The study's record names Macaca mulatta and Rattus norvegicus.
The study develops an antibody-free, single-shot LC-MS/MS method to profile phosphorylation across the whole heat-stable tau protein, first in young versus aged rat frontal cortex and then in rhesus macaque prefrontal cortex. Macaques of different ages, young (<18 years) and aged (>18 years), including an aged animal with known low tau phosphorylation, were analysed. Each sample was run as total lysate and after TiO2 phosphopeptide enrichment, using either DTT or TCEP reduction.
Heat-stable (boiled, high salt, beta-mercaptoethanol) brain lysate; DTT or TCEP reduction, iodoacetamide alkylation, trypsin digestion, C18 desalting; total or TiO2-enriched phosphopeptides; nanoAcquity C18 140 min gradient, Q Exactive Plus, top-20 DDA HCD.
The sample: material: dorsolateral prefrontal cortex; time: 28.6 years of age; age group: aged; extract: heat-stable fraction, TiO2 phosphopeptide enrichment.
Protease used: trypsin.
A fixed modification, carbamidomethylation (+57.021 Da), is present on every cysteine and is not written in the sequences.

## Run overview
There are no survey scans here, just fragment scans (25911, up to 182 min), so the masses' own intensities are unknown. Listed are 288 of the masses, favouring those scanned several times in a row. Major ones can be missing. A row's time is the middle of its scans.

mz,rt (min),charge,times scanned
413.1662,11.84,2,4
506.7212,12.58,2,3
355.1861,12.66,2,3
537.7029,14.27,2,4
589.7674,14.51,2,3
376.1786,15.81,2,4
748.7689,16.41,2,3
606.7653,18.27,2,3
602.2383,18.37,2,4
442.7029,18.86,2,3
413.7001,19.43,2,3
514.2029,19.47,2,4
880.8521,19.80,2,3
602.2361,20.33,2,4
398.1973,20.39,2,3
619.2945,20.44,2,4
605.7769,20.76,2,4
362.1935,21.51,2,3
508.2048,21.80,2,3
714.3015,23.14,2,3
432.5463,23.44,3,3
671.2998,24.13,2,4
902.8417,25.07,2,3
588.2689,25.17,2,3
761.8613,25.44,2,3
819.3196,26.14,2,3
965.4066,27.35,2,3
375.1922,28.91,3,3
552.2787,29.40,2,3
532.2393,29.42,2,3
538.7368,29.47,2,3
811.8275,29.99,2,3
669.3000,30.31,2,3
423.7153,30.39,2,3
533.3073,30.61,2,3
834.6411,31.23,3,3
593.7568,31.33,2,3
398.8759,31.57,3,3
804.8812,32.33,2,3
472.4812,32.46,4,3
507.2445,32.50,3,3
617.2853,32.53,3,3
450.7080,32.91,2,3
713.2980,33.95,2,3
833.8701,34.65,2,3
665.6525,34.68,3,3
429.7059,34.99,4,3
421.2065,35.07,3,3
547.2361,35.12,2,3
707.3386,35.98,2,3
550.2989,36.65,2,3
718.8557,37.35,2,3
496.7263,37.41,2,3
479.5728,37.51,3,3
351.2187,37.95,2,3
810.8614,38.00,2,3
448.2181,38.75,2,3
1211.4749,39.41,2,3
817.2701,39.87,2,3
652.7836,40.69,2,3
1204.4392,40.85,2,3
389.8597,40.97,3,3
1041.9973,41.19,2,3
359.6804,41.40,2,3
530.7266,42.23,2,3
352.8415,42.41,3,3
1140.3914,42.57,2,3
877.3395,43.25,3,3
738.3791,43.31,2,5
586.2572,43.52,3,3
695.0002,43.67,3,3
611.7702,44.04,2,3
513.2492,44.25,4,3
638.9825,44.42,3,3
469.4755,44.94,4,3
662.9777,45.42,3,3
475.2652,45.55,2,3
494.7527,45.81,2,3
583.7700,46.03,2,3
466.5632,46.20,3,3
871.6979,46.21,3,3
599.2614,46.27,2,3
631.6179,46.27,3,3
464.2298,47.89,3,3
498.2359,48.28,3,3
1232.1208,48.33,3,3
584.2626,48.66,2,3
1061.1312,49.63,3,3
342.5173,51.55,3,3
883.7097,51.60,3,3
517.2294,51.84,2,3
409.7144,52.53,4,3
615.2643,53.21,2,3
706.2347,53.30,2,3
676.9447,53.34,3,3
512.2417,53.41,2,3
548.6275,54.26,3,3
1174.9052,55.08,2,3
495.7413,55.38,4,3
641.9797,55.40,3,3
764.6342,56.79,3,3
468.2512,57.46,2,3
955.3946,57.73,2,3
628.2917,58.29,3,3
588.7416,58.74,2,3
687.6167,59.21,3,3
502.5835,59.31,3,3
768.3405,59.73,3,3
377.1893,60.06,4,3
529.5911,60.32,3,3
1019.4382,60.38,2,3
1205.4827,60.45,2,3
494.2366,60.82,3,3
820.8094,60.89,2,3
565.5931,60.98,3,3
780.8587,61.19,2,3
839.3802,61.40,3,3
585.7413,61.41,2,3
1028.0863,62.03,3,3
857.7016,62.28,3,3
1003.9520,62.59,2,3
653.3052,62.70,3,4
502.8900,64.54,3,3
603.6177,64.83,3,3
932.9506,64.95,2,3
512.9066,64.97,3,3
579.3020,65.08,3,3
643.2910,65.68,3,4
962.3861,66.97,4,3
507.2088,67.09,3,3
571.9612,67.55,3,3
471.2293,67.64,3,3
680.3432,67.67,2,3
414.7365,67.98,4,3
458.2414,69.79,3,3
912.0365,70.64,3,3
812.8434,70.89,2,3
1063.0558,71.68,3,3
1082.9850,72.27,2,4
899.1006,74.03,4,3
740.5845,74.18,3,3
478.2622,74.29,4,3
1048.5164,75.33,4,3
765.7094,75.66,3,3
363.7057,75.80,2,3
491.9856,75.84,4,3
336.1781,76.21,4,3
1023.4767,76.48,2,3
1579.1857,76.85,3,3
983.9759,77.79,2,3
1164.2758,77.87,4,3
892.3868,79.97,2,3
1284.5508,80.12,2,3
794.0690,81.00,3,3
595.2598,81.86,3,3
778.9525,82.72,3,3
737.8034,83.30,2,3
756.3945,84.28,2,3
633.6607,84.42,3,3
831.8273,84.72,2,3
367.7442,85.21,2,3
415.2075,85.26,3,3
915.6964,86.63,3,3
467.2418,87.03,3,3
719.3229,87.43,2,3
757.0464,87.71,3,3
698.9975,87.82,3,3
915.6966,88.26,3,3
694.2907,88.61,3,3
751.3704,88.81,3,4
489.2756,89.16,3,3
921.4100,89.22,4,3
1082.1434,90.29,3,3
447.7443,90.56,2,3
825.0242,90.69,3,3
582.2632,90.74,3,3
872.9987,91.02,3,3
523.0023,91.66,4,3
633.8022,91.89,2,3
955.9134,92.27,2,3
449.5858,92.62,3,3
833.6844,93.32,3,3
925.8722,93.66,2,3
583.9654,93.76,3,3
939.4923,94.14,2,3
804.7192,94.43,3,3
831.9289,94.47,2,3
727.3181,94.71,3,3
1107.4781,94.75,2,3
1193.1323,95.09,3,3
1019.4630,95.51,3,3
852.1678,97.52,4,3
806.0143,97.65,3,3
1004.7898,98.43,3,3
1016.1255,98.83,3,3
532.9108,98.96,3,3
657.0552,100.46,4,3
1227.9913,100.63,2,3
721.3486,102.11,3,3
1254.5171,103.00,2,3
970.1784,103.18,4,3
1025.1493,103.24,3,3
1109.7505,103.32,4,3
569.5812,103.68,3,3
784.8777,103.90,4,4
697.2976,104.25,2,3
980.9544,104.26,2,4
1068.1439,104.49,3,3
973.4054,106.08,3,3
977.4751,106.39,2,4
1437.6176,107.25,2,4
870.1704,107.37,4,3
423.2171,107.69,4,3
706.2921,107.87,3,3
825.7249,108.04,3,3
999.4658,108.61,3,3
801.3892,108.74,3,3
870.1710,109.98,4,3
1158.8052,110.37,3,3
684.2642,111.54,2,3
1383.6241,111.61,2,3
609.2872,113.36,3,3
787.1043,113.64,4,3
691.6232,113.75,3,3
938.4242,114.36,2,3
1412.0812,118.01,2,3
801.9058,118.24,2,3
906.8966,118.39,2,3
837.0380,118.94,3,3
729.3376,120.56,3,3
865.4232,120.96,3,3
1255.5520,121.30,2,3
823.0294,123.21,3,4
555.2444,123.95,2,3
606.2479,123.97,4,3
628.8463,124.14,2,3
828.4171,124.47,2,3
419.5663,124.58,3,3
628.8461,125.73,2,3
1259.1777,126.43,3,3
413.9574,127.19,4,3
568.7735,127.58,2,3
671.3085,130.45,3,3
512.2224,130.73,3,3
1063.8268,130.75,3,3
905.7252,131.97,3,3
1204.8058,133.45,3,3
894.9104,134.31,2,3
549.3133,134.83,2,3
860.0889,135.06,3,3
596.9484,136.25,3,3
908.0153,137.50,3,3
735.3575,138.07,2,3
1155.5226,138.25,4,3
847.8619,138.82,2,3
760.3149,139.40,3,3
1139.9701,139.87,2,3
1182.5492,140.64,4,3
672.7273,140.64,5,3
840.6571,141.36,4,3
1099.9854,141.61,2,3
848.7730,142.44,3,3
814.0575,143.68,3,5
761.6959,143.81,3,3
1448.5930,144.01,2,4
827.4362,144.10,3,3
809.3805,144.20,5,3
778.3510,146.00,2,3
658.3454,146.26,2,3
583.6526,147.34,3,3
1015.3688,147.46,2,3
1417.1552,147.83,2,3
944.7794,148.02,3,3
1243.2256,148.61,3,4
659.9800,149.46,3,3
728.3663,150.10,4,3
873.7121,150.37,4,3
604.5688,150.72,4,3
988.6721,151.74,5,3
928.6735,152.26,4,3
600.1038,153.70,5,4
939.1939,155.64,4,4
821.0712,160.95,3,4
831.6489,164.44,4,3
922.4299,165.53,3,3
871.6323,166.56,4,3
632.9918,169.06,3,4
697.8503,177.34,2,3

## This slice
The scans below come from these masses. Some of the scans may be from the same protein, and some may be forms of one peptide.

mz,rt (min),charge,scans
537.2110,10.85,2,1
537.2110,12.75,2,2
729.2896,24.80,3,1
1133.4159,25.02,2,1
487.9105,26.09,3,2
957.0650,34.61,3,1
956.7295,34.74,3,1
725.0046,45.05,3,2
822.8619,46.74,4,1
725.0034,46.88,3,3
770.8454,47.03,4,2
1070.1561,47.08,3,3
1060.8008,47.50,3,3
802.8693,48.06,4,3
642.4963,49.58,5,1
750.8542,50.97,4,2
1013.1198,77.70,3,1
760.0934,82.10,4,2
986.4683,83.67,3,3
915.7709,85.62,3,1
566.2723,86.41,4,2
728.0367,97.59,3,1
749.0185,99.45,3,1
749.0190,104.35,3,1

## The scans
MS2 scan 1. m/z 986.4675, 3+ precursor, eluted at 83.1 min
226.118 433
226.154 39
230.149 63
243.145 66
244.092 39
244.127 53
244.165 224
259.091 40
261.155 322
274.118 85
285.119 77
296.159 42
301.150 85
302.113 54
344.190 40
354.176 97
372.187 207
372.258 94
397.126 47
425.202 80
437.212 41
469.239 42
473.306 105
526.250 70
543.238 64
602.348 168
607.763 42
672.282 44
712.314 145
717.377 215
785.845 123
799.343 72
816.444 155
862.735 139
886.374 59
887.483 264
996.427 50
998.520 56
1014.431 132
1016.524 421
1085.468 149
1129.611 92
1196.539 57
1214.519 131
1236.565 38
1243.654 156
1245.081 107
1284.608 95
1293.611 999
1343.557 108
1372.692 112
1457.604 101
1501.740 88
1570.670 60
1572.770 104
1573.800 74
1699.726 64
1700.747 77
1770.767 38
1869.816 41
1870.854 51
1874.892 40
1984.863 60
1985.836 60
Candidate: ATAQPPTETGESSQAEENIEAVDETKPK
Confidence: very high, 99%
From: Neuromodulin (EGK_11312, G7MKD0)
Peak identities: 226.118 = b3-H2O, 226.154 = y2-H2O, 230.149 = TK internal, 244.092 = EN internal, 244.127 = b3, 244.165 = y2, 259.091 = EE internal, 296.159 = PPT internal, 301.150 = TAQ internal, 344.190 = a4, 354.176 = b4-H2O, 372.187 = b4, 372.258 = y3, 425.202 = PPTE internal, 469.239 = b5, 473.306 = y4, 526.250 = PPTET internal, 602.348 = y5, 717.377 = y6, 816.444 = y7, 887.483 = y8, 998.520 = y9-H2O, 1016.524 = y9, 1129.611 = y10, 1196.539 = y22 2+, 1236.565 = y23-NH3 2+, 1243.654 = y11, 1245.081 = y23 2+, 1284.608 = y24-H2O 2+, 1293.611 = y24 2+, 1372.692 = y12, 1501.740 = y13, 1572.770 = y14, 1874.892 = y17

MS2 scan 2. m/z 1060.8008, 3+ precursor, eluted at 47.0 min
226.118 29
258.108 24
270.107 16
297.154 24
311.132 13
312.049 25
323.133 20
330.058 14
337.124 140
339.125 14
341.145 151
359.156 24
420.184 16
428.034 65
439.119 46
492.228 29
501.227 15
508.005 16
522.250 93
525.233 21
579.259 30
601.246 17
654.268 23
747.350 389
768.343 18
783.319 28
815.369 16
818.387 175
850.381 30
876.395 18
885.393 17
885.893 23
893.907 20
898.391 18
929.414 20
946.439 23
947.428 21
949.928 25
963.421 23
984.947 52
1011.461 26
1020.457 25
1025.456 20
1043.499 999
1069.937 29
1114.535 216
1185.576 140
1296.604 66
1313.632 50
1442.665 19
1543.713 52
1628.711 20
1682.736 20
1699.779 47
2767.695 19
Candidate: AGET[+79.9663]PSEEKKGEGDAATEQAAPQAPASSEEK
Confidence: moderate, 70%
Close rivals: AGETPS[+79.9663]EEKKGEGDAATEQAAPQAPASSEEK (very low, 25%)
From: Neuromodulin (EGK_11312, G7MKD0)
Peak identities for the first candidate: 226.118 = PQ internal, 258.108 = b3, 297.154 = APQ internal, 341.145 = b4-H3PO4, 359.156 = TEQ internal, 439.119 = b4, 492.228 = y4, 522.250 = y10 2+, 525.233 = b6-H3PO4, 579.259 = y5, 601.246 = PASSEE internal, 654.268 = b7-H3PO4, 747.350 = y7, 783.319 = b8-H3PO4, 818.387 = y8, 885.393 = b18-H3PO4 2+, 885.893 = b18-H3PO4 2+ M+1, 929.414 = y19 2+, 946.439 = y9, 984.947 = b20-H3PO4 2+, 1020.457 = b21-H3PO4 2+, 1043.499 = y10, 1114.535 = y11, 1185.576 = y12, 1296.604 = y13-NH3, 1313.632 = y13, 1442.665 = y14, 1543.713 = y15

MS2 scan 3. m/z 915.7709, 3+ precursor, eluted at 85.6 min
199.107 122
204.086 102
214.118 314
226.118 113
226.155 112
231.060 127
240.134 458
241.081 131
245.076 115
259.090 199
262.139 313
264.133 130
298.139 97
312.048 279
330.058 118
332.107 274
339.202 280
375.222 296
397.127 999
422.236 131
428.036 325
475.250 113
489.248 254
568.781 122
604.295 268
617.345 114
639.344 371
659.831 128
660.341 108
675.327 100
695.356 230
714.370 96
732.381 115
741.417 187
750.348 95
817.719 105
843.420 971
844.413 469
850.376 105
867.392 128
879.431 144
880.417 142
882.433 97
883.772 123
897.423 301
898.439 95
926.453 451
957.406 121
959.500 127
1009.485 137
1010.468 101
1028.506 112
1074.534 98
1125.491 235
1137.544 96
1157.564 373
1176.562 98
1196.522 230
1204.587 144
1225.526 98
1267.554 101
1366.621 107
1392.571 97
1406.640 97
Candidate: EEPKQADVPAAVTAAAATT[+79.9663]PAAEDAAAK
Confidence: high, 85%
Close rivals: anything else (very low, 15%)
From: Neuromodulin (EGK_11312, G7MKD0)
Peak identities: 214.118 = AAA internal, 240.134 = PAA internal, 241.081 = b2-H2O, 259.090 = b2, 298.139 = b5-NH3 2+, 339.202 = VPAA internal, 475.250 = y5, 568.781 = b11 2+, 604.295 = y6, 639.344 = PKQADV internal, 659.831 = b13-H2O 2+, 675.327 = y7, 695.356 = b14-H2O 2+, 843.420 = y9, 867.392 = y19-H2O 2+, 879.431 = b8-H2O, 880.417 = b8-NH3, 897.423 = b8, 926.453 = y10-H3PO4, 1125.491 = y11, 1196.522 = y12, 1267.554 = y13

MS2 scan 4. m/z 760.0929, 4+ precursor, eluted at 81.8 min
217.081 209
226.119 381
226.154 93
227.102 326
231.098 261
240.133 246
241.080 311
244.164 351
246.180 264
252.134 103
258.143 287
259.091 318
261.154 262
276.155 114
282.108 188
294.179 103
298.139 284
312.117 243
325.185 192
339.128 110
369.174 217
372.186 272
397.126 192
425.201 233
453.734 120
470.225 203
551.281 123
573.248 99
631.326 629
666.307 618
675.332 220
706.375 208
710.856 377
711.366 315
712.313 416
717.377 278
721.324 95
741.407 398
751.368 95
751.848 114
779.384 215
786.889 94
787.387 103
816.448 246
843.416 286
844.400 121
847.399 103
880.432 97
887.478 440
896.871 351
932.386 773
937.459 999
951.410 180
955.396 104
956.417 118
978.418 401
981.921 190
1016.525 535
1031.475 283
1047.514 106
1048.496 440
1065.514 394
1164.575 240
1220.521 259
Candidate: ATAQPPTETGES[+79.9663]SQAEENIEAVDETKPK
Confidence: very low, 30%
Close rivals: ATAQPPTETGESS[+79.9663]QAEENIEAVDETKPK (very low, 25%); ATAQPPT[+79.9663]ETGESSQAEENIEAVDETKPK (very low, 15%); ATAQPPTET[+79.9663]GESSQAEENIEAVDETKPK (very low, 15%)
From: Neuromodulin (EGK_11312, G7MKD0)
Peak identities for the first candidate: 226.119 = b3-H2O, 226.154 = y2-H2O, 244.164 = y2, 372.186 = b4, 717.377 = y6, 751.368 = y13 2+, 786.889 = y14 2+, 787.387 = y14 2+ M+1, 816.448 = y7, 887.478 = y8, 1016.525 = y9

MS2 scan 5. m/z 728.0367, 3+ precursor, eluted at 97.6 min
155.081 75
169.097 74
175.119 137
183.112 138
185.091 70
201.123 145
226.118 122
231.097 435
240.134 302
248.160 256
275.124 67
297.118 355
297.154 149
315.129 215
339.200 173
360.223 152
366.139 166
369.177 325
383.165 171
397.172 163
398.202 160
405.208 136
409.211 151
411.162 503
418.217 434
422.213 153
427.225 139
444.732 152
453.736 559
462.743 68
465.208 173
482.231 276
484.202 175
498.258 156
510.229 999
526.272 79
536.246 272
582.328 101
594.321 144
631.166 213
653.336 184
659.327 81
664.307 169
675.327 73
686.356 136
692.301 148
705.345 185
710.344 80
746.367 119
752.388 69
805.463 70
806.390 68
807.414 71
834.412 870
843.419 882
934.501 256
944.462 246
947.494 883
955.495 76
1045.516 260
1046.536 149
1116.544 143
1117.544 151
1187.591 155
Candidate: QADVPAAVTAAAATTPAAEDAAAK
Confidence: high, 90%
From: Neuromodulin (EGK_11312, G7MKD0)
Peak identities: 201.123 = y2-NH3, 240.134 = PAA internal, 297.118 = b3-H2O, 315.129 = b3, 339.200 = VPAA internal, 360.223 = y4, 369.177 = PAAE internal, 397.172 = b4-NH3, 422.213 = y9 2+, 484.202 = PAAED internal, 653.336 = b7, 675.327 = y7, 746.367 = y8, 752.388 = b8, 843.419 = y9, 934.501 = y21 2+, 944.462 = y10, 1045.516 = y11, 1116.544 = y12, 1117.544 = y12 M+1, 1187.591 = y13

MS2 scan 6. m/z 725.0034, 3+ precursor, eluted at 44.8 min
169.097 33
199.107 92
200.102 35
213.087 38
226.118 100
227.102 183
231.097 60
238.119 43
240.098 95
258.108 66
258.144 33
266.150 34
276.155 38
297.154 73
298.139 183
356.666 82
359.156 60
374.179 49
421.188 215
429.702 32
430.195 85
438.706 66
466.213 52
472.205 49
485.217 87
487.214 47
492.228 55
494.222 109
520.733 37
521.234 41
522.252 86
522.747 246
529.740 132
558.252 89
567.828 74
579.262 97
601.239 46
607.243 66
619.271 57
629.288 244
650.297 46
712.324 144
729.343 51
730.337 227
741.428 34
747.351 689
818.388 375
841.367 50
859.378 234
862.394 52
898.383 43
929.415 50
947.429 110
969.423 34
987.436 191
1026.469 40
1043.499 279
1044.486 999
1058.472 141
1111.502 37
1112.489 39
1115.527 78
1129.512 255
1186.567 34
Candidate: KGEGDAATEQAAPQ[+0.9840]APASSEEK
Confidence: very high, 99%
From: Neuromodulin (EGK_11312, G7MKD0)
Peak identities: 169.097 = b2-NH3, 199.107 = PQ[+0.9840]-CO internal, 200.102 = QA internal, 213.087 = TE-H2O internal, 227.102 = PQ[+0.9840] internal, 231.097 = TE internal, 240.098 = EQ-H2O internal, 258.108 = EQ internal, 258.144 = y2-H2O, 276.155 = y2, 297.154 = b3-H2O, 298.139 = b3-NH3, 356.666 = b8-H2O 2+, 359.156 = TEQ internal, 374.179 = y7 2+, 421.188 = b9-H2O 2+, 430.195 = b9 2+, 472.205 = PASSE internal, 485.217 = b10-H2O 2+, 487.214 = b5, 492.228 = y4, 494.222 = b10 2+, 520.733 = b11-H2O 2+, 521.234 = b11-H2O 2+ M+1, 522.747 = y10 2+, 529.740 = b11 2+, 558.252 = b6, 579.262 = y5, 629.288 = b7, 650.297 = y6, 712.324 = b8-H2O, 729.343 = y7-H2O, 730.337 = b8, 747.351 = y7, 818.388 = y8, 841.367 = b9-H2O, 859.378 = b9, 929.415 = y9-H2O, 947.429 = y9, 969.423 = b10-H2O, 987.436 = b10, 1026.469 = y10-H2O, 1044.486 = y10, 1058.472 = b11, 1111.502 = b12-H2O, 1112.489 = b12-NH3, 1115.527 = y11, 1129.512 = b12, 1186.567 = y12

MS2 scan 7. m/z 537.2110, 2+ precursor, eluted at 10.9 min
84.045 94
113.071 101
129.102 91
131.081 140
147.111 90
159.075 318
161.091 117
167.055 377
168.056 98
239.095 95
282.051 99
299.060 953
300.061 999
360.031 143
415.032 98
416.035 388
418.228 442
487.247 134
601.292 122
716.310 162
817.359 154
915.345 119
Candidate: ASTDNS[+79.9663]PSSK
Confidence: very high, 98%
From: Neuromodulin (EGK_11312, G7MKD0)
Peak identities: 129.102 = y1-H2O, 131.081 = a2, 147.111 = y1, 159.075 = b2, 418.228 = y4, 487.247 = y5-H3PO4, 601.292 = y6-H3PO4, 716.310 = y7-H3PO4, 817.359 = y8-H3PO4, 915.345 = y8

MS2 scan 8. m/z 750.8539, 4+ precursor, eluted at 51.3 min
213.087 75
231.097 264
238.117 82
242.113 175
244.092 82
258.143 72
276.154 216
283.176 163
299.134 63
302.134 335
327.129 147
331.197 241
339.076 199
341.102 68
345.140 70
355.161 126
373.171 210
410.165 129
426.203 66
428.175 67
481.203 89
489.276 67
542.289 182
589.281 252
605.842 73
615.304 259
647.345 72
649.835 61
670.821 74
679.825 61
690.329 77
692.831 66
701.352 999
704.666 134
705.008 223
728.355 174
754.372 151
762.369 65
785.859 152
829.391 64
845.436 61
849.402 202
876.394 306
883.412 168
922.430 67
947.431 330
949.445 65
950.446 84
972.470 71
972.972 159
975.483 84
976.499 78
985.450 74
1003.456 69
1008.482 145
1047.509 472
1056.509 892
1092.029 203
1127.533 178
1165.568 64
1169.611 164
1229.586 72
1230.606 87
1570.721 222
Candidate: GEGTTATEAAPATGSKPDEPGKAGETPSEEK
Confidence: high, 90%
From: Neuromodulin (EGK_11312, G7MKD0)
Peak identities: 213.087 = PD internal, 231.097 = TE internal, 244.092 = b3, 258.143 = y2-H2O, 276.154 = y2, 283.176 = PGK internal, 302.134 = ATE internal, 327.129 = b4-H2O, 345.140 = b4, 373.171 = ATEA internal, 428.175 = b5-H2O, 542.289 = PATGSK internal, 589.281 = y5, 615.304 = y12 2+, 670.821 = y13-H2O 2+, 679.825 = y13 2+, 690.329 = y6, 704.666 = y21 3+, 728.355 = y22 3+, 785.859 = y15 2+, 876.394 = y8, 947.431 = y9, 972.470 = y19 2+, 972.972 = y19 2+ M+1, 1047.509 = y21-H2O 2+, 1056.509 = y21 2+, 1092.029 = y22 2+, 1127.533 = y23 2+, 1229.586 = y12, 1570.721 = y15

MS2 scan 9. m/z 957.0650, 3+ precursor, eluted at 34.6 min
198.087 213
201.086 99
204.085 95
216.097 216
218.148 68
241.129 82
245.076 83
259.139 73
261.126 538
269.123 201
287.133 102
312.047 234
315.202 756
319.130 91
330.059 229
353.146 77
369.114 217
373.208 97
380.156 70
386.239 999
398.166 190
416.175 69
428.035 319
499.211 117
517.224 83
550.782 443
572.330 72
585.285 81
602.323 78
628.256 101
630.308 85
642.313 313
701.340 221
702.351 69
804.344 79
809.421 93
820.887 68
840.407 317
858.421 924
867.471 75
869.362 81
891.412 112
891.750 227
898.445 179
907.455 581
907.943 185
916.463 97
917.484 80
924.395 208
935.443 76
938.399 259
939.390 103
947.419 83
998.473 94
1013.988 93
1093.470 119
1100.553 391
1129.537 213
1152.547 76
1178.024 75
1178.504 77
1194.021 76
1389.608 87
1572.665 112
Candidate: AGSAETESATKAS[+79.9663]TDNS[+79.9663]PSSKAEDAPAK via the M+1 peak
Confidence: moderate, 65%
Close rivals: AGSAETESATKAST[+79.9663]DNS[+79.9663]PSSKAEDAPAK via the M+1 peak (very low, 20%); AGSAETESAT[+79.9663]KASTDNS[+79.9663]PSSKAEDAPAK via the M+1 peak (very low, 5%); AGSAETES[+79.9663]ATKASTDNS[+79.9663]PSSKAEDAPAK via the M+1 peak (very low, 5%)
From: Neuromodulin (EGK_11312, G7MKD0)
Peak identities for the first candidate: 198.087 = b3-H2O, 201.086 = AE internal, 216.097 = b3, 218.148 = y2, 245.076 = ED internal, 259.139 = a4, 269.123 = b4-H2O, 287.133 = b4, 315.202 = y3, 386.239 = y4, 398.166 = b5-H2O, 416.175 = b5, 499.211 = b6-H2O, 517.224 = b6, 550.782 = y11 2+, 585.285 = y12-H3PO4 2+, 628.256 = b7-H2O, 630.308 = y6, 642.313 = y13-H3PO4 2+, 701.340 = y7, 804.344 = b9, 869.362 = y17-H3PO4 2+, 916.463 = y9, 1100.553 = y11, 1178.024 = y23-H3PO4 2+, 1389.608 = b15-H3PO4

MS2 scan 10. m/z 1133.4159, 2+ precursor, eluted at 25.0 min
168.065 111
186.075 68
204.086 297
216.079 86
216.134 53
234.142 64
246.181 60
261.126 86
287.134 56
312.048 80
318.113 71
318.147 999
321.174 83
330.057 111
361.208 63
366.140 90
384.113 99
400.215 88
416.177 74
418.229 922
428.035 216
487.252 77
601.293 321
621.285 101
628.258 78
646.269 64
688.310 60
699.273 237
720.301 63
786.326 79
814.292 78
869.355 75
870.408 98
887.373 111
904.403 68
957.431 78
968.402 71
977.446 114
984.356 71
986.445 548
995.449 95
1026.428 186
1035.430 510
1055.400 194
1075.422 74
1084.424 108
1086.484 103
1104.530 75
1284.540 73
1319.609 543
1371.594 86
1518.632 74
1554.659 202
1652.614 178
Candidate: AGSAETES[+79.9663]ATKAS[+79.9663]TDNS[+79.9663]PSSK
Confidence: moderate, 70%
Close rivals: AGSAETES[+79.9663]ATKAST[+79.9663]DNS[+79.9663]PSSK (very low, 10%); AGSAET[+79.9663]ESATKAS[+79.9663]TDNS[+79.9663]PSSK (very low, 5%); AGSAETESAT[+79.9663]KAS[+79.9663]TDNS[+79.9663]PSSK (very low, 5%)
From: Neuromodulin (EGK_11312, G7MKD0)
Peak identities for the first candidate: 216.134 = y2-H2O, 234.142 = y2, 287.134 = b4, 321.174 = y3, 400.215 = y4-H2O, 416.177 = b5, 418.229 = y4, 487.252 = y5-H3PO4, 601.293 = y6-H3PO4, 628.258 = b7-H2O, 646.269 = b7, 699.273 = y6, 786.326 = b9-H3PO4, 814.292 = y7, 887.373 = b10-H3PO4, 984.356 = y9-H3PO4, 1055.400 = y10-H3PO4, 1084.424 = prec-H3PO4 2+, 1284.540 = y12-H3PO4

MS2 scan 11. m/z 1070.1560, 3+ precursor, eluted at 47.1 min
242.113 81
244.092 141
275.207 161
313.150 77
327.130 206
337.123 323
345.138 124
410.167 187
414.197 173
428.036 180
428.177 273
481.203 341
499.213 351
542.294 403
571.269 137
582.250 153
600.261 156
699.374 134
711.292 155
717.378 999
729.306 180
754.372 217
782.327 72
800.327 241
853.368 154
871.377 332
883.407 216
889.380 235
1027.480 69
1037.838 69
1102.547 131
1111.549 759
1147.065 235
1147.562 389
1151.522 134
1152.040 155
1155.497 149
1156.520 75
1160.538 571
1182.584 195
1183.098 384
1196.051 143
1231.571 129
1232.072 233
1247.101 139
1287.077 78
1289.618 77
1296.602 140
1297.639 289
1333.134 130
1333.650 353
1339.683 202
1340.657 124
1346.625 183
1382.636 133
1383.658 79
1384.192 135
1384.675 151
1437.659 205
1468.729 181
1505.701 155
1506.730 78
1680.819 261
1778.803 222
Relative to scan 8, this peptide measures about 208.06 Da heavier. Shared peaks include that scan's b3 and b4. Moved by the same mass, divided by the ion's charge: that scan's y9 to 1155.497 (y10 here), y12 to 1437.659 (y13 here), y15 to 1778.803 (y16 here), y21 2+ to 1160.538 (y22 2+ here), y22 2+ to 1196.051 (y23 2+ here).
Candidate: GEGTTATEAAPATGSKPDEPGKAGET[+79.9663]PSEEKK
Confidence: high, 85%
Close rivals: anything else (very low, 15%)
From: Neuromodulin (EGK_11312, G7MKD0)
Peak identities: 244.092 = b3, 275.207 = y2, 327.130 = b4-H2O, 345.138 = b4, 414.197 = PATGS internal, 428.177 = b5-H2O, 499.213 = b6-H2O, 542.294 = PATGSK internal, 571.269 = PSEEK internal, 600.261 = b7-H2O, 699.374 = y6-H2O, 717.378 = y6, 729.306 = b8-H2O, 800.327 = b9-H2O, 871.377 = b10-H2O, 889.380 = b10, 1027.480 = b22 2+, 1111.549 = y22-H3PO4 2+, 1147.065 = y23-H3PO4 2+, 1147.562 = y23-H3PO4 2+ M+1, 1151.522 = y22-H2O 2+, 1152.040 = y22-NH3 2+, 1155.497 = y10, 1160.538 = y22 2+, 1182.584 = y24-H3PO4 2+, 1196.051 = y23 2+, 1231.571 = y24 2+, 1232.072 = y24 2+ M+1, 1247.101 = y25-H3PO4 2+, 1287.077 = y25-H2O 2+, 1289.618 = b28-H3PO4 2+, 1297.639 = y26-H3PO4 2+, 1333.134 = y27-H3PO4 2+, 1339.683 = y13-H3PO4, 1346.625 = y26 2+, 1383.658 = y28-H3PO4 2+, 1437.659 = y13, 1468.729 = y14-H3PO4, 1680.819 = y16-H3PO4, 1778.803 = y16

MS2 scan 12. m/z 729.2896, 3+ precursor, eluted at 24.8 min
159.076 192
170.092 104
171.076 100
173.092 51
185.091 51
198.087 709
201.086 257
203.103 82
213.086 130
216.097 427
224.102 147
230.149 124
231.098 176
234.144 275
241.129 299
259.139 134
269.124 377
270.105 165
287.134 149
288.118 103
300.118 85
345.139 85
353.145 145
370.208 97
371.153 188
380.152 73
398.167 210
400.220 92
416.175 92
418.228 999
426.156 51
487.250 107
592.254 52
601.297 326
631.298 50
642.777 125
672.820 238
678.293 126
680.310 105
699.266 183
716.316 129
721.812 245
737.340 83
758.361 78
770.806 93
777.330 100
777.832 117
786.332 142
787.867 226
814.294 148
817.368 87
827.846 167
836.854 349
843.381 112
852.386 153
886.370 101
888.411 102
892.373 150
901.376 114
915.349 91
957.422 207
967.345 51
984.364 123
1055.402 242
Candidate: AGSAETESATKAS[+79.9663]TDNS[+79.9663]PSSK
Confidence: high, 95%
From: Neuromodulin (EGK_11312, G7MKD0)
Peak identities: 159.076 = SA internal, 173.092 = AT internal, 185.091 = PS internal, 198.087 = b3-H2O, 201.086 = AE internal, 203.103 = ET-CO internal, 213.086 = ET-H2O internal, 216.097 = b3, 230.149 = TK internal, 231.098 = ET internal, 234.144 = y2, 259.139 = a4, 269.124 = b4-H2O, 270.105 = SAE-H2O internal, 287.134 = b4, 288.118 = SAE internal, 345.139 = GSAE internal, 398.167 = b5-H2O, 400.220 = y4-H2O, 416.175 = b5, 418.228 = y4, 487.250 = y5-H3PO4, 592.254 = y11-H3PO4 2+, 601.297 = y6-H3PO4, 642.777 = y12-H3PO4 2+, 678.293 = y13-H3PO4 2+, 699.266 = y6, 716.316 = y7-H3PO4, 721.812 = y14-H3PO4 2+, 814.294 = y7, 817.368 = y8-H3PO4, 836.854 = y16-H3PO4 2+, 901.376 = y17-H3PO4 2+, 915.349 = y8, 984.364 = y9-H3PO4, 1055.402 = y10-H3PO4

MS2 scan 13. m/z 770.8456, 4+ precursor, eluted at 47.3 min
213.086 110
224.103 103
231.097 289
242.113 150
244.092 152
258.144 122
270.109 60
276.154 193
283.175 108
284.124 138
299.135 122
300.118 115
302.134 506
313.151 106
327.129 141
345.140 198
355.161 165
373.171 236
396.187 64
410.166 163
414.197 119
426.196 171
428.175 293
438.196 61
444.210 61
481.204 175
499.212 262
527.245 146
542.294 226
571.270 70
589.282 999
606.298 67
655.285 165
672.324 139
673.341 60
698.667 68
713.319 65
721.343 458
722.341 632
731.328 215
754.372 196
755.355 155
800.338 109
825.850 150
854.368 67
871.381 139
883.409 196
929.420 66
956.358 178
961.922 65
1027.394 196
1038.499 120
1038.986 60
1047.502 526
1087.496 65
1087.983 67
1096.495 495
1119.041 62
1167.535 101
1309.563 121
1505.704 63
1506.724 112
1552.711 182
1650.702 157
Compared with scan 8, this peptide measures about 79.97 Da heavier. Shared peaks include scan 8's b3, b4, y2 and y5. Shifted by that mass, divided by the ion's charge: scan 8's y8 to 956.358, y9 to 1027.394, y12 to 1309.563, y12 2+ to 655.285, y15 to 1650.702.
Candidate: GEGTTATEAAPATGSKPDEPGKAGET[+79.9663]PSEEK
Confidence: high, 90%
From: Neuromodulin (EGK_11312, G7MKD0)
Peak identities: 213.086 = PD internal, 231.097 = TE internal, 244.092 = b3, 258.144 = y2-H2O, 276.154 = y2, 283.175 = PGK internal, 284.124 = EPG internal, 302.134 = ATE internal, 327.129 = b4-H2O, 345.140 = b4, 373.171 = ATEA internal, 414.197 = PATGS internal, 428.175 = b5-H2O, 499.212 = b6-H2O, 542.294 = PATGSK internal, 571.270 = y5-H2O, 589.282 = y5, 606.298 = y12-H3PO4 2+, 655.285 = y12 2+, 672.324 = y6-H3PO4, 731.328 = y21 3+, 755.355 = b17-H2O 2+, 800.338 = b9-H2O, 825.850 = y15 2+, 871.381 = b10-H2O, 929.420 = y9-H3PO4, 956.358 = y8, 961.922 = y18 2+, 1027.394 = y9, 1047.502 = y21-H3PO4 2+, 1087.983 = y21-NH3 2+, 1096.495 = y21 2+, 1167.535 = y23 2+, 1309.563 = y12, 1552.711 = y15-H3PO4, 1650.702 = y15

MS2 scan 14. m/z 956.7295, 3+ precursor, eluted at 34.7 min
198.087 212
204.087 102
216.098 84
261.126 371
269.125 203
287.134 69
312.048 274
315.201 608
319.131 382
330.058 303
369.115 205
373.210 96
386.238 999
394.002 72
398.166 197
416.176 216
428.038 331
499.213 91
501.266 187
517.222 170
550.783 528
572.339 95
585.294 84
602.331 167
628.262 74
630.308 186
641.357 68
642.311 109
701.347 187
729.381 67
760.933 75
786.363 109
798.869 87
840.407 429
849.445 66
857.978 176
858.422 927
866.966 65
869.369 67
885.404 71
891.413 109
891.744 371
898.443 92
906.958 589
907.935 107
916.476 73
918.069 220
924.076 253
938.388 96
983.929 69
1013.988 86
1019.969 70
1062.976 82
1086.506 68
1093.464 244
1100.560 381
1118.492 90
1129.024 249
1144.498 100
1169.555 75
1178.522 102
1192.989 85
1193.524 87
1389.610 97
Relative to scan 12, this peptide measures about 682.32 Da heavier. Shared peaks include that scan's b3, b4 and b5. Moved by the same mass: scan 12's y2 to 916.476 (y9 here), y4 to 1100.560 (y11 here).
Candidate: AGSAETESATKAS[+79.9663]TDNS[+79.9663]PSSKAEDAPAK
Confidence: low, 60%
Close rivals: AGSAETESATKAST[+79.9663]DNS[+79.9663]PSSKAEDAPAK (very low, 25%); AGSAETESAT[+79.9663]KASTDNS[+79.9663]PSSKAEDAPAK (very low, 5%)
From: Neuromodulin (EGK_11312, G7MKD0)
Peak identities for the first candidate: 198.087 = b3-H2O, 216.098 = b3, 269.125 = b4-H2O, 287.134 = b4, 315.201 = y3, 386.238 = y4, 398.166 = b5-H2O, 416.176 = b5, 499.213 = b6-H2O, 501.266 = y5, 517.222 = b6, 550.783 = y11 2+, 585.294 = y12-H3PO4 2+, 628.262 = b7-H2O, 630.308 = y6, 642.311 = y13-H3PO4 2+, 701.347 = y7, 869.369 = y17-H3PO4 2+, 916.476 = y9, 924.076 = prec-H3PO4 3+, 983.929 = y19-H3PO4 2+, 1062.976 = y21-H3PO4 2+, 1086.506 = b12-H2O, 1100.560 = y11, 1192.989 = b24-H3PO4 2+, 1389.610 = b15-H3PO4

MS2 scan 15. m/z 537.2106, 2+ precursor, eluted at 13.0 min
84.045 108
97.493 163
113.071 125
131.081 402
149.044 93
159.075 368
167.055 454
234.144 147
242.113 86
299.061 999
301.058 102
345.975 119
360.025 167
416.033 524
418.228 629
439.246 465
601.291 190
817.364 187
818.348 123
Candidate: ASTDNS[+79.9663]PSSK
Confidence: high, 85%
Close rivals: anything else (very low, 15%)
From: Neuromodulin (EGK_11312, G7MKD0)
Peak identities: 131.081 = a2, 159.075 = b2, 234.144 = y2, 242.113 = b3-H2O, 418.228 = y4, 601.291 = y6-H3PO4, 817.364 = y8-H3PO4

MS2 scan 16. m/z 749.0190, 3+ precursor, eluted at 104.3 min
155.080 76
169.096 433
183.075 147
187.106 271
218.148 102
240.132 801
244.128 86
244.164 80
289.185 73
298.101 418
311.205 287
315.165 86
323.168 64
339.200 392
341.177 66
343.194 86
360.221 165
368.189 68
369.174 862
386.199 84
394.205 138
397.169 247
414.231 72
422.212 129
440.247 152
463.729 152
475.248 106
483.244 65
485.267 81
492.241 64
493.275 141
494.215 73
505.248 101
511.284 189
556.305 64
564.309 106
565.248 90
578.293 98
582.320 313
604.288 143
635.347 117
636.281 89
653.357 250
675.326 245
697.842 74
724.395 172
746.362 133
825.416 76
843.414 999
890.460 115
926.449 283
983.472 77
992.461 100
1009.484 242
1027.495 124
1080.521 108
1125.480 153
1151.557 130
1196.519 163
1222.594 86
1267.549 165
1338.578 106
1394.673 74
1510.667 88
Relative to scan 5, this peptide measures about 62.95 Da heavier. The peaks in common include scan 5's y4, y7, y8, y9 and y9 2+.
Candidate: [-17.0265]-QADVPAAVTAAAATT[+79.9663]PAAEDAAAK
Confidence: very high, 98%
From: Neuromodulin (EGK_11312, G7MKD0)
Peak identities: 155.080 = a2, 183.075 = b2, 218.148 = y2, 240.132 = PAA internal, 244.128 = TAA internal, 289.185 = y3, 298.101 = b3, 315.165 = TAAA internal, 339.200 = VPAA internal, 343.194 = y4-NH3, 360.221 = y4, 369.174 = a4, 397.169 = b4, 422.212 = y9 2+, 440.247 = PAAVT internal, 463.729 = y10-H3PO4 2+, 475.248 = y5, 511.284 = PAAVTA internal, 604.288 = y6, 675.326 = y7, 746.362 = y8, 843.414 = y9, 926.449 = y10-H3PO4, 1027.495 = y11-H3PO4, 1125.480 = y11, 1196.519 = y12, 1267.549 = y13, 1338.578 = y14, 1510.667 = y16

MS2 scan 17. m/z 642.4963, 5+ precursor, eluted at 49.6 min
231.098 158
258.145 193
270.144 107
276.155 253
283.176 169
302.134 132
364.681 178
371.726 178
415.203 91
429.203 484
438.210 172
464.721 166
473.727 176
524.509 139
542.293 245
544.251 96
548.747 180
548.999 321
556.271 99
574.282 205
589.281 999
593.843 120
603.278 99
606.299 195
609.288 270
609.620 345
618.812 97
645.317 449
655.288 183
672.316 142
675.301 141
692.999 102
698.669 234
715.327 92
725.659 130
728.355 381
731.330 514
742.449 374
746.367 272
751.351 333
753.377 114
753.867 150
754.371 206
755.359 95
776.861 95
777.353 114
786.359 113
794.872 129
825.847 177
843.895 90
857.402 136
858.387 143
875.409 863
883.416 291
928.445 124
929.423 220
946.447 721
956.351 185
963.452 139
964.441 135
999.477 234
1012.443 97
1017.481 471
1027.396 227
Relative to scan 13, the neutral mass is about 128.09 Da heavier. Recurring here: scan 13's y2, y5, y8, y9, y12 2+, y15 2+ and y21 3+.
Candidate: KGEGTTATEAAPATGSKPDEPGKAGET[+79.9663]PSEEK
Confidence: high, 90%
From: Neuromodulin (EGK_11312, G7MKD0)
Peak identities: 231.098 = TE internal, 258.145 = y2-H2O, 270.144 = PAT internal, 276.155 = y2, 283.176 = PGK internal, 302.134 = ATE internal, 364.681 = b8-H2O 2+, 429.203 = b9-H2O 2+, 438.210 = b9 2+, 464.721 = b10-H2O 2+, 473.727 = b10 2+, 542.293 = PATGSK internal, 556.271 = b6-H2O, 574.282 = b6, 589.281 = y5, 606.299 = y12-H3PO4 2+, 645.317 = b7, 655.288 = y12 2+, 675.301 = y19 3+, 728.355 = b8-H2O, 731.330 = y21 3+, 746.367 = b8, 776.861 = y15-H3PO4 2+, 825.847 = y15 2+, 857.402 = b9-H2O, 858.387 = b9-NH3, 875.409 = b9, 929.423 = b10-NH3, 946.447 = b10, 956.351 = y8, 963.452 = y19-H3PO4 2+, 999.477 = b11-H2O, 1012.443 = y19 2+, 1017.481 = b11, 1027.396 = y9

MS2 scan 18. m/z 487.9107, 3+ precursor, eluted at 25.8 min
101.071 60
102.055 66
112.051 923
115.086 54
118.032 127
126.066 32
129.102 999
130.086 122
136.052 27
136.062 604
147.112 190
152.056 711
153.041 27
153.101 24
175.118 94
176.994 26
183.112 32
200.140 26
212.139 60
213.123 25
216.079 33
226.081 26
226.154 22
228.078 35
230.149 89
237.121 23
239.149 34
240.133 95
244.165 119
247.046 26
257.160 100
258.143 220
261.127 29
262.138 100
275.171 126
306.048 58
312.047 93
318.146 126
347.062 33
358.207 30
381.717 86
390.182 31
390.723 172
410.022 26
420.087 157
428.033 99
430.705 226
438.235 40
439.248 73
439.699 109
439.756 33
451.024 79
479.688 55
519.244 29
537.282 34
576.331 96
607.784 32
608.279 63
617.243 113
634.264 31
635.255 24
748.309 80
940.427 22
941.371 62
Candidate: TKQVEKNDEDQK
Confidence: very high, 99%
From: a variant or close relative of Neuromodulin (EGK_11312, G7MKD0)
Peak identities: 101.071 = Q immonium, 102.055 = E immonium, 129.102 = y1-H2O, 130.086 = y1-NH3, 147.112 = y1, 212.139 = b2-H2O, 213.123 = b2-NH3, 230.149 = b2, 257.160 = y2-H2O, 258.143 = y2-NH3, 275.171 = y2, 358.207 = b3, 519.244 = y4, 607.784 = y10-H2O 2+, 608.279 = y10-NH3 2+, 617.243 = y5-NH3, 634.264 = y5, 748.309 = y6

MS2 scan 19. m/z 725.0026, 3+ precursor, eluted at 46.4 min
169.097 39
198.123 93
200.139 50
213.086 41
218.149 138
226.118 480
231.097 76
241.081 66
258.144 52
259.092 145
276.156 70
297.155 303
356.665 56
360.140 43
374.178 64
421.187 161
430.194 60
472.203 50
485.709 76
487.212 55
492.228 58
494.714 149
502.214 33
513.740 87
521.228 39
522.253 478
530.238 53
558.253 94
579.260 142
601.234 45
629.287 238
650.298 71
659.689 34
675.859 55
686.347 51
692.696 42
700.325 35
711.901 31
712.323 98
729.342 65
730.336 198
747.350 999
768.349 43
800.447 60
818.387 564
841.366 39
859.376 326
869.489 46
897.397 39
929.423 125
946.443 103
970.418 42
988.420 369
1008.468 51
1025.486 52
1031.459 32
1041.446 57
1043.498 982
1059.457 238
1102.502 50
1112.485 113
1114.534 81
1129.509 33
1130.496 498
Same precursor as scan 6, but 2 min later. A modification may sit on another residue here, which would move the fragments between the two sites. Shared peaks include that scan's b9 2+, y2, y4, y5, y6, y7, y7 2+ and y8.
Candidate: KGEGDAATEQ[+0.9840]AAPQAPASSEEK
Confidence: very high, 99%
From: Neuromodulin (EGK_11312, G7MKD0)
Peak identities: 169.097 = b2-NH3, 198.123 = PQ-CO internal, 213.086 = TE-H2O internal, 226.118 = PQ internal, 231.097 = TE internal, 241.081 = EQ[+0.9840]-H2O internal, 258.144 = y2-H2O, 259.092 = EQ[+0.9840] internal, 276.156 = y2, 297.155 = b3-H2O, 356.665 = b8-H2O 2+, 360.140 = TEQ[+0.9840] internal, 374.178 = y7 2+, 421.187 = b9-H2O 2+, 430.194 = b9 2+, 472.203 = PASSE internal, 485.709 = b10-H2O 2+, 487.212 = b5, 492.228 = y4, 494.714 = b10 2+, 513.740 = y10-NH3 2+, 521.228 = b11-H2O 2+, 522.253 = y10 2+, 530.238 = b11 2+, 558.253 = b6, 579.260 = y5, 629.287 = b7, 650.298 = y6, 712.323 = b8-H2O, 729.342 = y7-H2O, 730.336 = b8, 747.350 = y7, 818.387 = y8, 841.366 = b9-H2O, 859.376 = b9, 929.423 = y9-NH3, 946.443 = y9, 970.418 = b10-H2O, 988.420 = b10, 1025.486 = y10-H2O, 1031.459 = a11, 1041.446 = b11-H2O, 1043.498 = y10, 1059.457 = b11, 1102.502 = a12, 1112.485 = b12-H2O, 1114.534 = y11, 1130.496 = b12

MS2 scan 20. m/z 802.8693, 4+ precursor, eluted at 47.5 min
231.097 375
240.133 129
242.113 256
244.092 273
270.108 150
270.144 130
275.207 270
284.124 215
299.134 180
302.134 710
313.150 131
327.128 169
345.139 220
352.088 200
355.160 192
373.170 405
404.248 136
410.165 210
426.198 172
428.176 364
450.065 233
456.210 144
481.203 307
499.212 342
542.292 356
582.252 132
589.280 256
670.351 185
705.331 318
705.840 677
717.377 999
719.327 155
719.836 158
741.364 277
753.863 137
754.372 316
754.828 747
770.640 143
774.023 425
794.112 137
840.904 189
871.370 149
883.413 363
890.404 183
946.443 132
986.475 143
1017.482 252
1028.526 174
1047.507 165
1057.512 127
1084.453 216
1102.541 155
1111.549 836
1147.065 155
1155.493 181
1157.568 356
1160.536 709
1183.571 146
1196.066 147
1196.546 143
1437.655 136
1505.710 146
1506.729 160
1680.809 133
Same neutral mass as scan 11, at another charge and at about the same time. The peaks in common include scan 11's b3, b4, y2, y6, y10, y13, y22 2+ and y23 2+.
Candidate: GEGTTATEAAPATGSKPDEPGKAGET[+79.9663]PSEEKK
Confidence: high, 90%
From: Neuromodulin (EGK_11312, G7MKD0)
Peak identities: 240.133 = AAP internal, 244.092 = b3, 270.144 = PAT internal, 275.207 = y2, 284.124 = EPG internal, 302.134 = ATE internal, 327.128 = b4-H2O, 345.139 = b4, 373.170 = ATEA internal, 404.248 = y3, 428.176 = b5-H2O, 499.212 = b6-H2O, 542.292 = PATGSK internal, 670.351 = y13-H3PO4 2+, 717.377 = y6, 719.327 = y13 2+, 774.023 = y22 3+, 840.904 = y16-H3PO4 2+, 871.370 = b10-H2O, 986.475 = y9-H3PO4, 1057.512 = y10-H3PO4, 1084.453 = y9, 1111.549 = y22-H3PO4 2+, 1147.065 = y23-H3PO4 2+, 1155.493 = y10, 1160.536 = y22 2+, 1196.066 = y23 2+, 1437.655 = y13, 1680.809 = y16-H3PO4

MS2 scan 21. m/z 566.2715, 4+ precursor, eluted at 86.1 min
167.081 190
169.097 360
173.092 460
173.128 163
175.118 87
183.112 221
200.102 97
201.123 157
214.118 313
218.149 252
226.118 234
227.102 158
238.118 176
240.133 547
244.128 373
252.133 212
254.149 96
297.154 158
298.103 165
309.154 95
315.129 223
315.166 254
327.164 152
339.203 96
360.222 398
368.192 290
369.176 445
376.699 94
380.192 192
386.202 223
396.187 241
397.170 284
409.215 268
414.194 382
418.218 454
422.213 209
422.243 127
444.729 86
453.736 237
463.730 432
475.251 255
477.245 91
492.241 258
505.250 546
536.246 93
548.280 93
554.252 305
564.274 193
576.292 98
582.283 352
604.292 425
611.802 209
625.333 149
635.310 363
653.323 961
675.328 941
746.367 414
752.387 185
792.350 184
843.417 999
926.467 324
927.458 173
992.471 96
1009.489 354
Compared with scan 16, the neutral mass is about 17.02 Da heavier. Recurring here: that scan's y2, y4, y5, y6, y7, y8, y9 and y9 2+. Shifted by that mass: scan 16's b2 to 200.102, b3 to 315.129, b4 to 414.194.
Candidate: QADVPAAVT[+79.9663]AAAATTPAAEDAAAK
Confidence: low, 50%
Close rivals: QADVPAAVTAAAATT[+79.9663]PAAEDAAAK (low, 45%)
From: Neuromodulin (EGK_11312, G7MKD0)
Peak identities for the first candidate: 169.097 = PA internal, 173.092 = AT internal, 200.102 = b2, 201.123 = y2-NH3, 214.118 = AAA internal, 218.149 = y2, 226.118 = AAT-H2O internal, 240.133 = PAA internal, 244.128 = AAT internal, 298.103 = b3-NH3, 315.129 = b3, 315.166 = AAAT internal, 339.203 = VPAA internal, 360.222 = y4, 369.176 = PAAE internal, 386.202 = a4, 396.187 = b4-H2O, 397.170 = b4-NH3, 414.194 = b4, 422.213 = y9 2+, 463.730 = y10-H2O 2+, 475.251 = y5, 564.274 = b6-H2O, 582.283 = b6, 604.292 = y6, 635.310 = b7-H2O, 653.323 = b7, 675.328 = y7, 746.367 = y8, 752.387 = b8, 843.417 = y9

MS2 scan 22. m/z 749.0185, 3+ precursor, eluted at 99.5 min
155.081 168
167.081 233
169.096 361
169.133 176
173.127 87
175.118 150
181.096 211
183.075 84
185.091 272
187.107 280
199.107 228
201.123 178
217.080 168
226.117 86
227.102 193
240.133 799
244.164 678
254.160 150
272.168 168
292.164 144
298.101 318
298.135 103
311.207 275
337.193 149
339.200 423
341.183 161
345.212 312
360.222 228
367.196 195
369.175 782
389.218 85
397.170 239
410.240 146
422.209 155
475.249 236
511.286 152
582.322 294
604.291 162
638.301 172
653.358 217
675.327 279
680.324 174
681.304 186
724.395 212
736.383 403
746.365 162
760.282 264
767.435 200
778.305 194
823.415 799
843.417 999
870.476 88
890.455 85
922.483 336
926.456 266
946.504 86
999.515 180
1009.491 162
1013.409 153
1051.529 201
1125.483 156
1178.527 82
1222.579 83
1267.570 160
Same precursor as scan 16, but 5 min earlier. Shared peaks include scan 16's y4, y5, y6, y7, y8, y9, y9 2+ and y11.
Candidate: [-17.0265]-QADVPAAVTAAAATT[+79.9663]PAAEDAAAK
Confidence: high, 85%
Close rivals: [-17.0265]-QADVPAAVTAAAAT[+79.9663]TPAAEDAAAK (very low, 10%)
From: Neuromodulin (EGK_11312, G7MKD0)
Peak identities for the first candidate: 155.081 = a2, 183.075 = b2, 201.123 = y2-NH3, 240.133 = PAA internal, 298.101 = b3, 339.200 = VPAA internal, 360.222 = y4, 369.175 = a4, 397.170 = b4, 422.209 = y9 2+, 475.249 = y5, 511.286 = PAAVTA internal, 604.291 = y6, 675.327 = y7, 746.365 = y8, 843.417 = y9, 926.456 = y10-H3PO4, 1125.483 = y11

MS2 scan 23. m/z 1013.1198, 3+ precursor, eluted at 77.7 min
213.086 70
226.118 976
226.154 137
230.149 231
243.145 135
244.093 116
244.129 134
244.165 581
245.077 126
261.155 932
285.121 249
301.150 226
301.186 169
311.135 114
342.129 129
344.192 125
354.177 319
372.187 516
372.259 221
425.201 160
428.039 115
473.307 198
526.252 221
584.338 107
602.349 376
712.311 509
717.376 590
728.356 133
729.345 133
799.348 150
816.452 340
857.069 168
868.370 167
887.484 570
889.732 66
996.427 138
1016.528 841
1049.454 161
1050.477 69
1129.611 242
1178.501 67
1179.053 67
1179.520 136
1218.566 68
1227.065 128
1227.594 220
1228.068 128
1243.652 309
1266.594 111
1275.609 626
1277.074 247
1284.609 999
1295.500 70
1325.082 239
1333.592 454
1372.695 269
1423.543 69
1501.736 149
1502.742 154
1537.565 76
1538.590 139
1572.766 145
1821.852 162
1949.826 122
Candidate: ATAQPPTETGES[+79.9663]SQAEENIEAVDETKPK
Confidence: very low, 30%
Close rivals: ATAQPPT[+79.9663]ETGESSQAEENIEAVDETKPK (very low, 25%); ATAQPPTETGESS[+79.9663]QAEENIEAVDETKPK (very low, 25%); ATAQPPTET[+79.9663]GESSQAEENIEAVDETKPK (very low, 20%)
From: Neuromodulin (EGK_11312, G7MKD0)
Peak identities for the first candidate: 226.118 = b3-H2O, 226.154 = y2-H2O, 230.149 = TK internal, 244.093 = EN internal, 244.129 = b3, 244.165 = y2, 245.077 = DE internal, 301.150 = TAQ internal, 344.192 = a4, 354.177 = b4-H2O, 372.187 = b4, 372.259 = y3, 425.201 = PPTE internal, 473.307 = y4, 526.252 = PPTET internal, 584.338 = y5-H2O, 602.349 = y5, 717.376 = y6, 816.452 = y7, 887.484 = y8, 1016.528 = y9, 1129.611 = y10, 1243.652 = y11, 1284.609 = y24-H3PO4 2+, 1325.082 = y24-NH3 2+, 1333.592 = y24 2+, 1372.695 = y12, 1501.736 = y13, 1502.742 = y13 M+1, 1572.766 = y14

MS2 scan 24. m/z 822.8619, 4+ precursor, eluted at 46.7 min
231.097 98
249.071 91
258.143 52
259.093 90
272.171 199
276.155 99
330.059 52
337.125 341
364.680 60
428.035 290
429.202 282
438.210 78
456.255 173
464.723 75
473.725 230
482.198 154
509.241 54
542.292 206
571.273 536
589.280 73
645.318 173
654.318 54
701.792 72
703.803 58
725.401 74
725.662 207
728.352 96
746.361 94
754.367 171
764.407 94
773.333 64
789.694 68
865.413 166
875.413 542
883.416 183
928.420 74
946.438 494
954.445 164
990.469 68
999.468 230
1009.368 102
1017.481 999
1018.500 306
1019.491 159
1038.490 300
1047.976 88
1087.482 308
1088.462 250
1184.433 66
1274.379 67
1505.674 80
Against scan 17, the neutral mass is about 79.97 Da heavier. The peaks in common include scan 17's b7, b8, b9, b9 2+, b10, b10 2+, b11 and y2.
Candidate: KGEGTTATEAAPATGSKPDEPGKAGET[+79.9663]PS[+79.9663]EEK
Confidence: low, 55%
Close rivals: KGEGTTATEAAPATGS[+79.9663]KPDEPGKAGET[+79.9663]PSEEK (very low, 20%); KGEGTTATEAAPATGS[+79.9663]KPDEPGKAGETPS[+79.9663]EEK (very low, 5%); KGEGTTATEAAPAT[+79.9663]GSKPDEPGKAGET[+79.9663]PSEEK (very low, 5%); anything else (very low, 15%)
From: Neuromodulin (EGK_11312, G7MKD0)
Peak identities for the first candidate: 231.097 = TE internal, 258.143 = y2-H2O, 259.093 = EE internal, 276.155 = y2, 364.680 = b8-H2O 2+, 429.202 = b9-H2O 2+, 438.210 = b9 2+, 464.723 = b10-H2O 2+, 473.725 = b10 2+, 509.241 = b11 2+, 542.292 = PATGSK internal, 571.273 = y5-H3PO4, 645.318 = b7, 728.352 = b8-H2O, 746.361 = b8, 875.413 = b9, 928.420 = b10-H2O, 946.438 = b10, 990.469 = b21-NH3 2+, 999.468 = b11-H2O, 1009.368 = y9-H3PO4, 1017.481 = b11, 1018.500 = b22-H2O 2+, 1087.482 = y21-H3PO4 2+

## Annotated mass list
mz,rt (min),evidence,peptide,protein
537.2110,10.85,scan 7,ASTDNS[+79.9663]PSSK,Neuromodulin (G7MKD0)
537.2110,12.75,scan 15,ASTDNS[+79.9663]PSSK,Neuromodulin (G7MKD0)
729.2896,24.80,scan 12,AGSAETESATKAS[+79.9663]TDNS[+79.9663]PSSK,Neuromodulin (G7MKD0)
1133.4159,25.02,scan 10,AGSAETES[+79.9663]ATKAS[+79.9663]TDNS[+79.9663]PSSK (site uncertain),Neuromodulin (G7MKD0)
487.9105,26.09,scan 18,TKQVEKNDEDQK,a variant or close relative of Neuromodulin (G7MKD0)
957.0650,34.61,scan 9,AGSAETESATKAS[+79.9663]TDNS[+79.9663]PSSKAEDAPAK via the M+1 peak (site uncertain),Neuromodulin (G7MKD0)
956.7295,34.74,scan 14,AGSAETESATKAS[+79.9663]TDNS[+79.9663]PSSKAEDAPAK (site uncertain),Neuromodulin (G7MKD0)
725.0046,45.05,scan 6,KGEGDAATEQAAPQ[+0.9840]APASSEEK,Neuromodulin (G7MKD0)
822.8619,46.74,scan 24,KGEGTTATEAAPATGSKPDEPGKAGET[+79.9663]PS[+79.9663]EEK (site uncertain),Neuromodulin (G7MKD0)
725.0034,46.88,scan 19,KGEGDAATEQ[+0.9840]AAPQAPASSEEK,Neuromodulin (G7MKD0)
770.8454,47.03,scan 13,GEGTTATEAAPATGSKPDEPGKAGET[+79.9663]PSEEK,Neuromodulin (G7MKD0)
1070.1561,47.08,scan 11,GEGTTATEAAPATGSKPDEPGKAGET[+79.9663]PSEEKK,Neuromodulin (G7MKD0)
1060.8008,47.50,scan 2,AGET[+79.9663]PSEEKKGEGDAATEQAAPQAPASSEEK (site uncertain),Neuromodulin (G7MKD0)
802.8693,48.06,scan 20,GEGTTATEAAPATGSKPDEPGKAGET[+79.9663]PSEEKK,Neuromodulin (G7MKD0)
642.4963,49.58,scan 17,KGEGTTATEAAPATGSKPDEPGKAGET[+79.9663]PSEEK,Neuromodulin (G7MKD0)
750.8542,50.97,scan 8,GEGTTATEAAPATGSKPDEPGKAGETPSEEK,Neuromodulin (G7MKD0)
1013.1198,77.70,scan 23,ATAQPPTETGES[+79.9663]SQAEENIEAVDETKPK (site uncertain),Neuromodulin (G7MKD0)
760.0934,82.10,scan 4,ATAQPPTETGES[+79.9663]SQAEENIEAVDETKPK (site uncertain),Neuromodulin (G7MKD0)
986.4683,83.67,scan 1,ATAQPPTETGESSQAEENIEAVDETKPK,Neuromodulin (G7MKD0)
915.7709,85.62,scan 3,EEPKQADVPAAVTAAAATT[+79.9663]PAAEDAAAK,Neuromodulin (G7MKD0)
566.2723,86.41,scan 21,QADVPAAVT[+79.9663]AAAATTPAAEDAAAK (site uncertain),Neuromodulin (G7MKD0)
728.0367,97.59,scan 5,QADVPAAVTAAAATTPAAEDAAAK,Neuromodulin (G7MKD0)
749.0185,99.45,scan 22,[-17.0265]-QADVPAAVTAAAATT[+79.9663]PAAEDAAAK (site uncertain),Neuromodulin (G7MKD0)
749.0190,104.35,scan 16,[-17.0265]-QADVPAAVTAAAATT[+79.9663]PAAEDAAAK,Neuromodulin (G7MKD0)

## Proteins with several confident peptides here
- Scans 1, 2, 3, 4, 5, 6, 7, 8, 9, 10, 11, 12, 13, 14, 15, 16, 17, 18, 19, 20, 21, 22, 23 and 24: 12 peptides of Neuromodulin (EGK_11312, G7MKD0) or of its close relatives.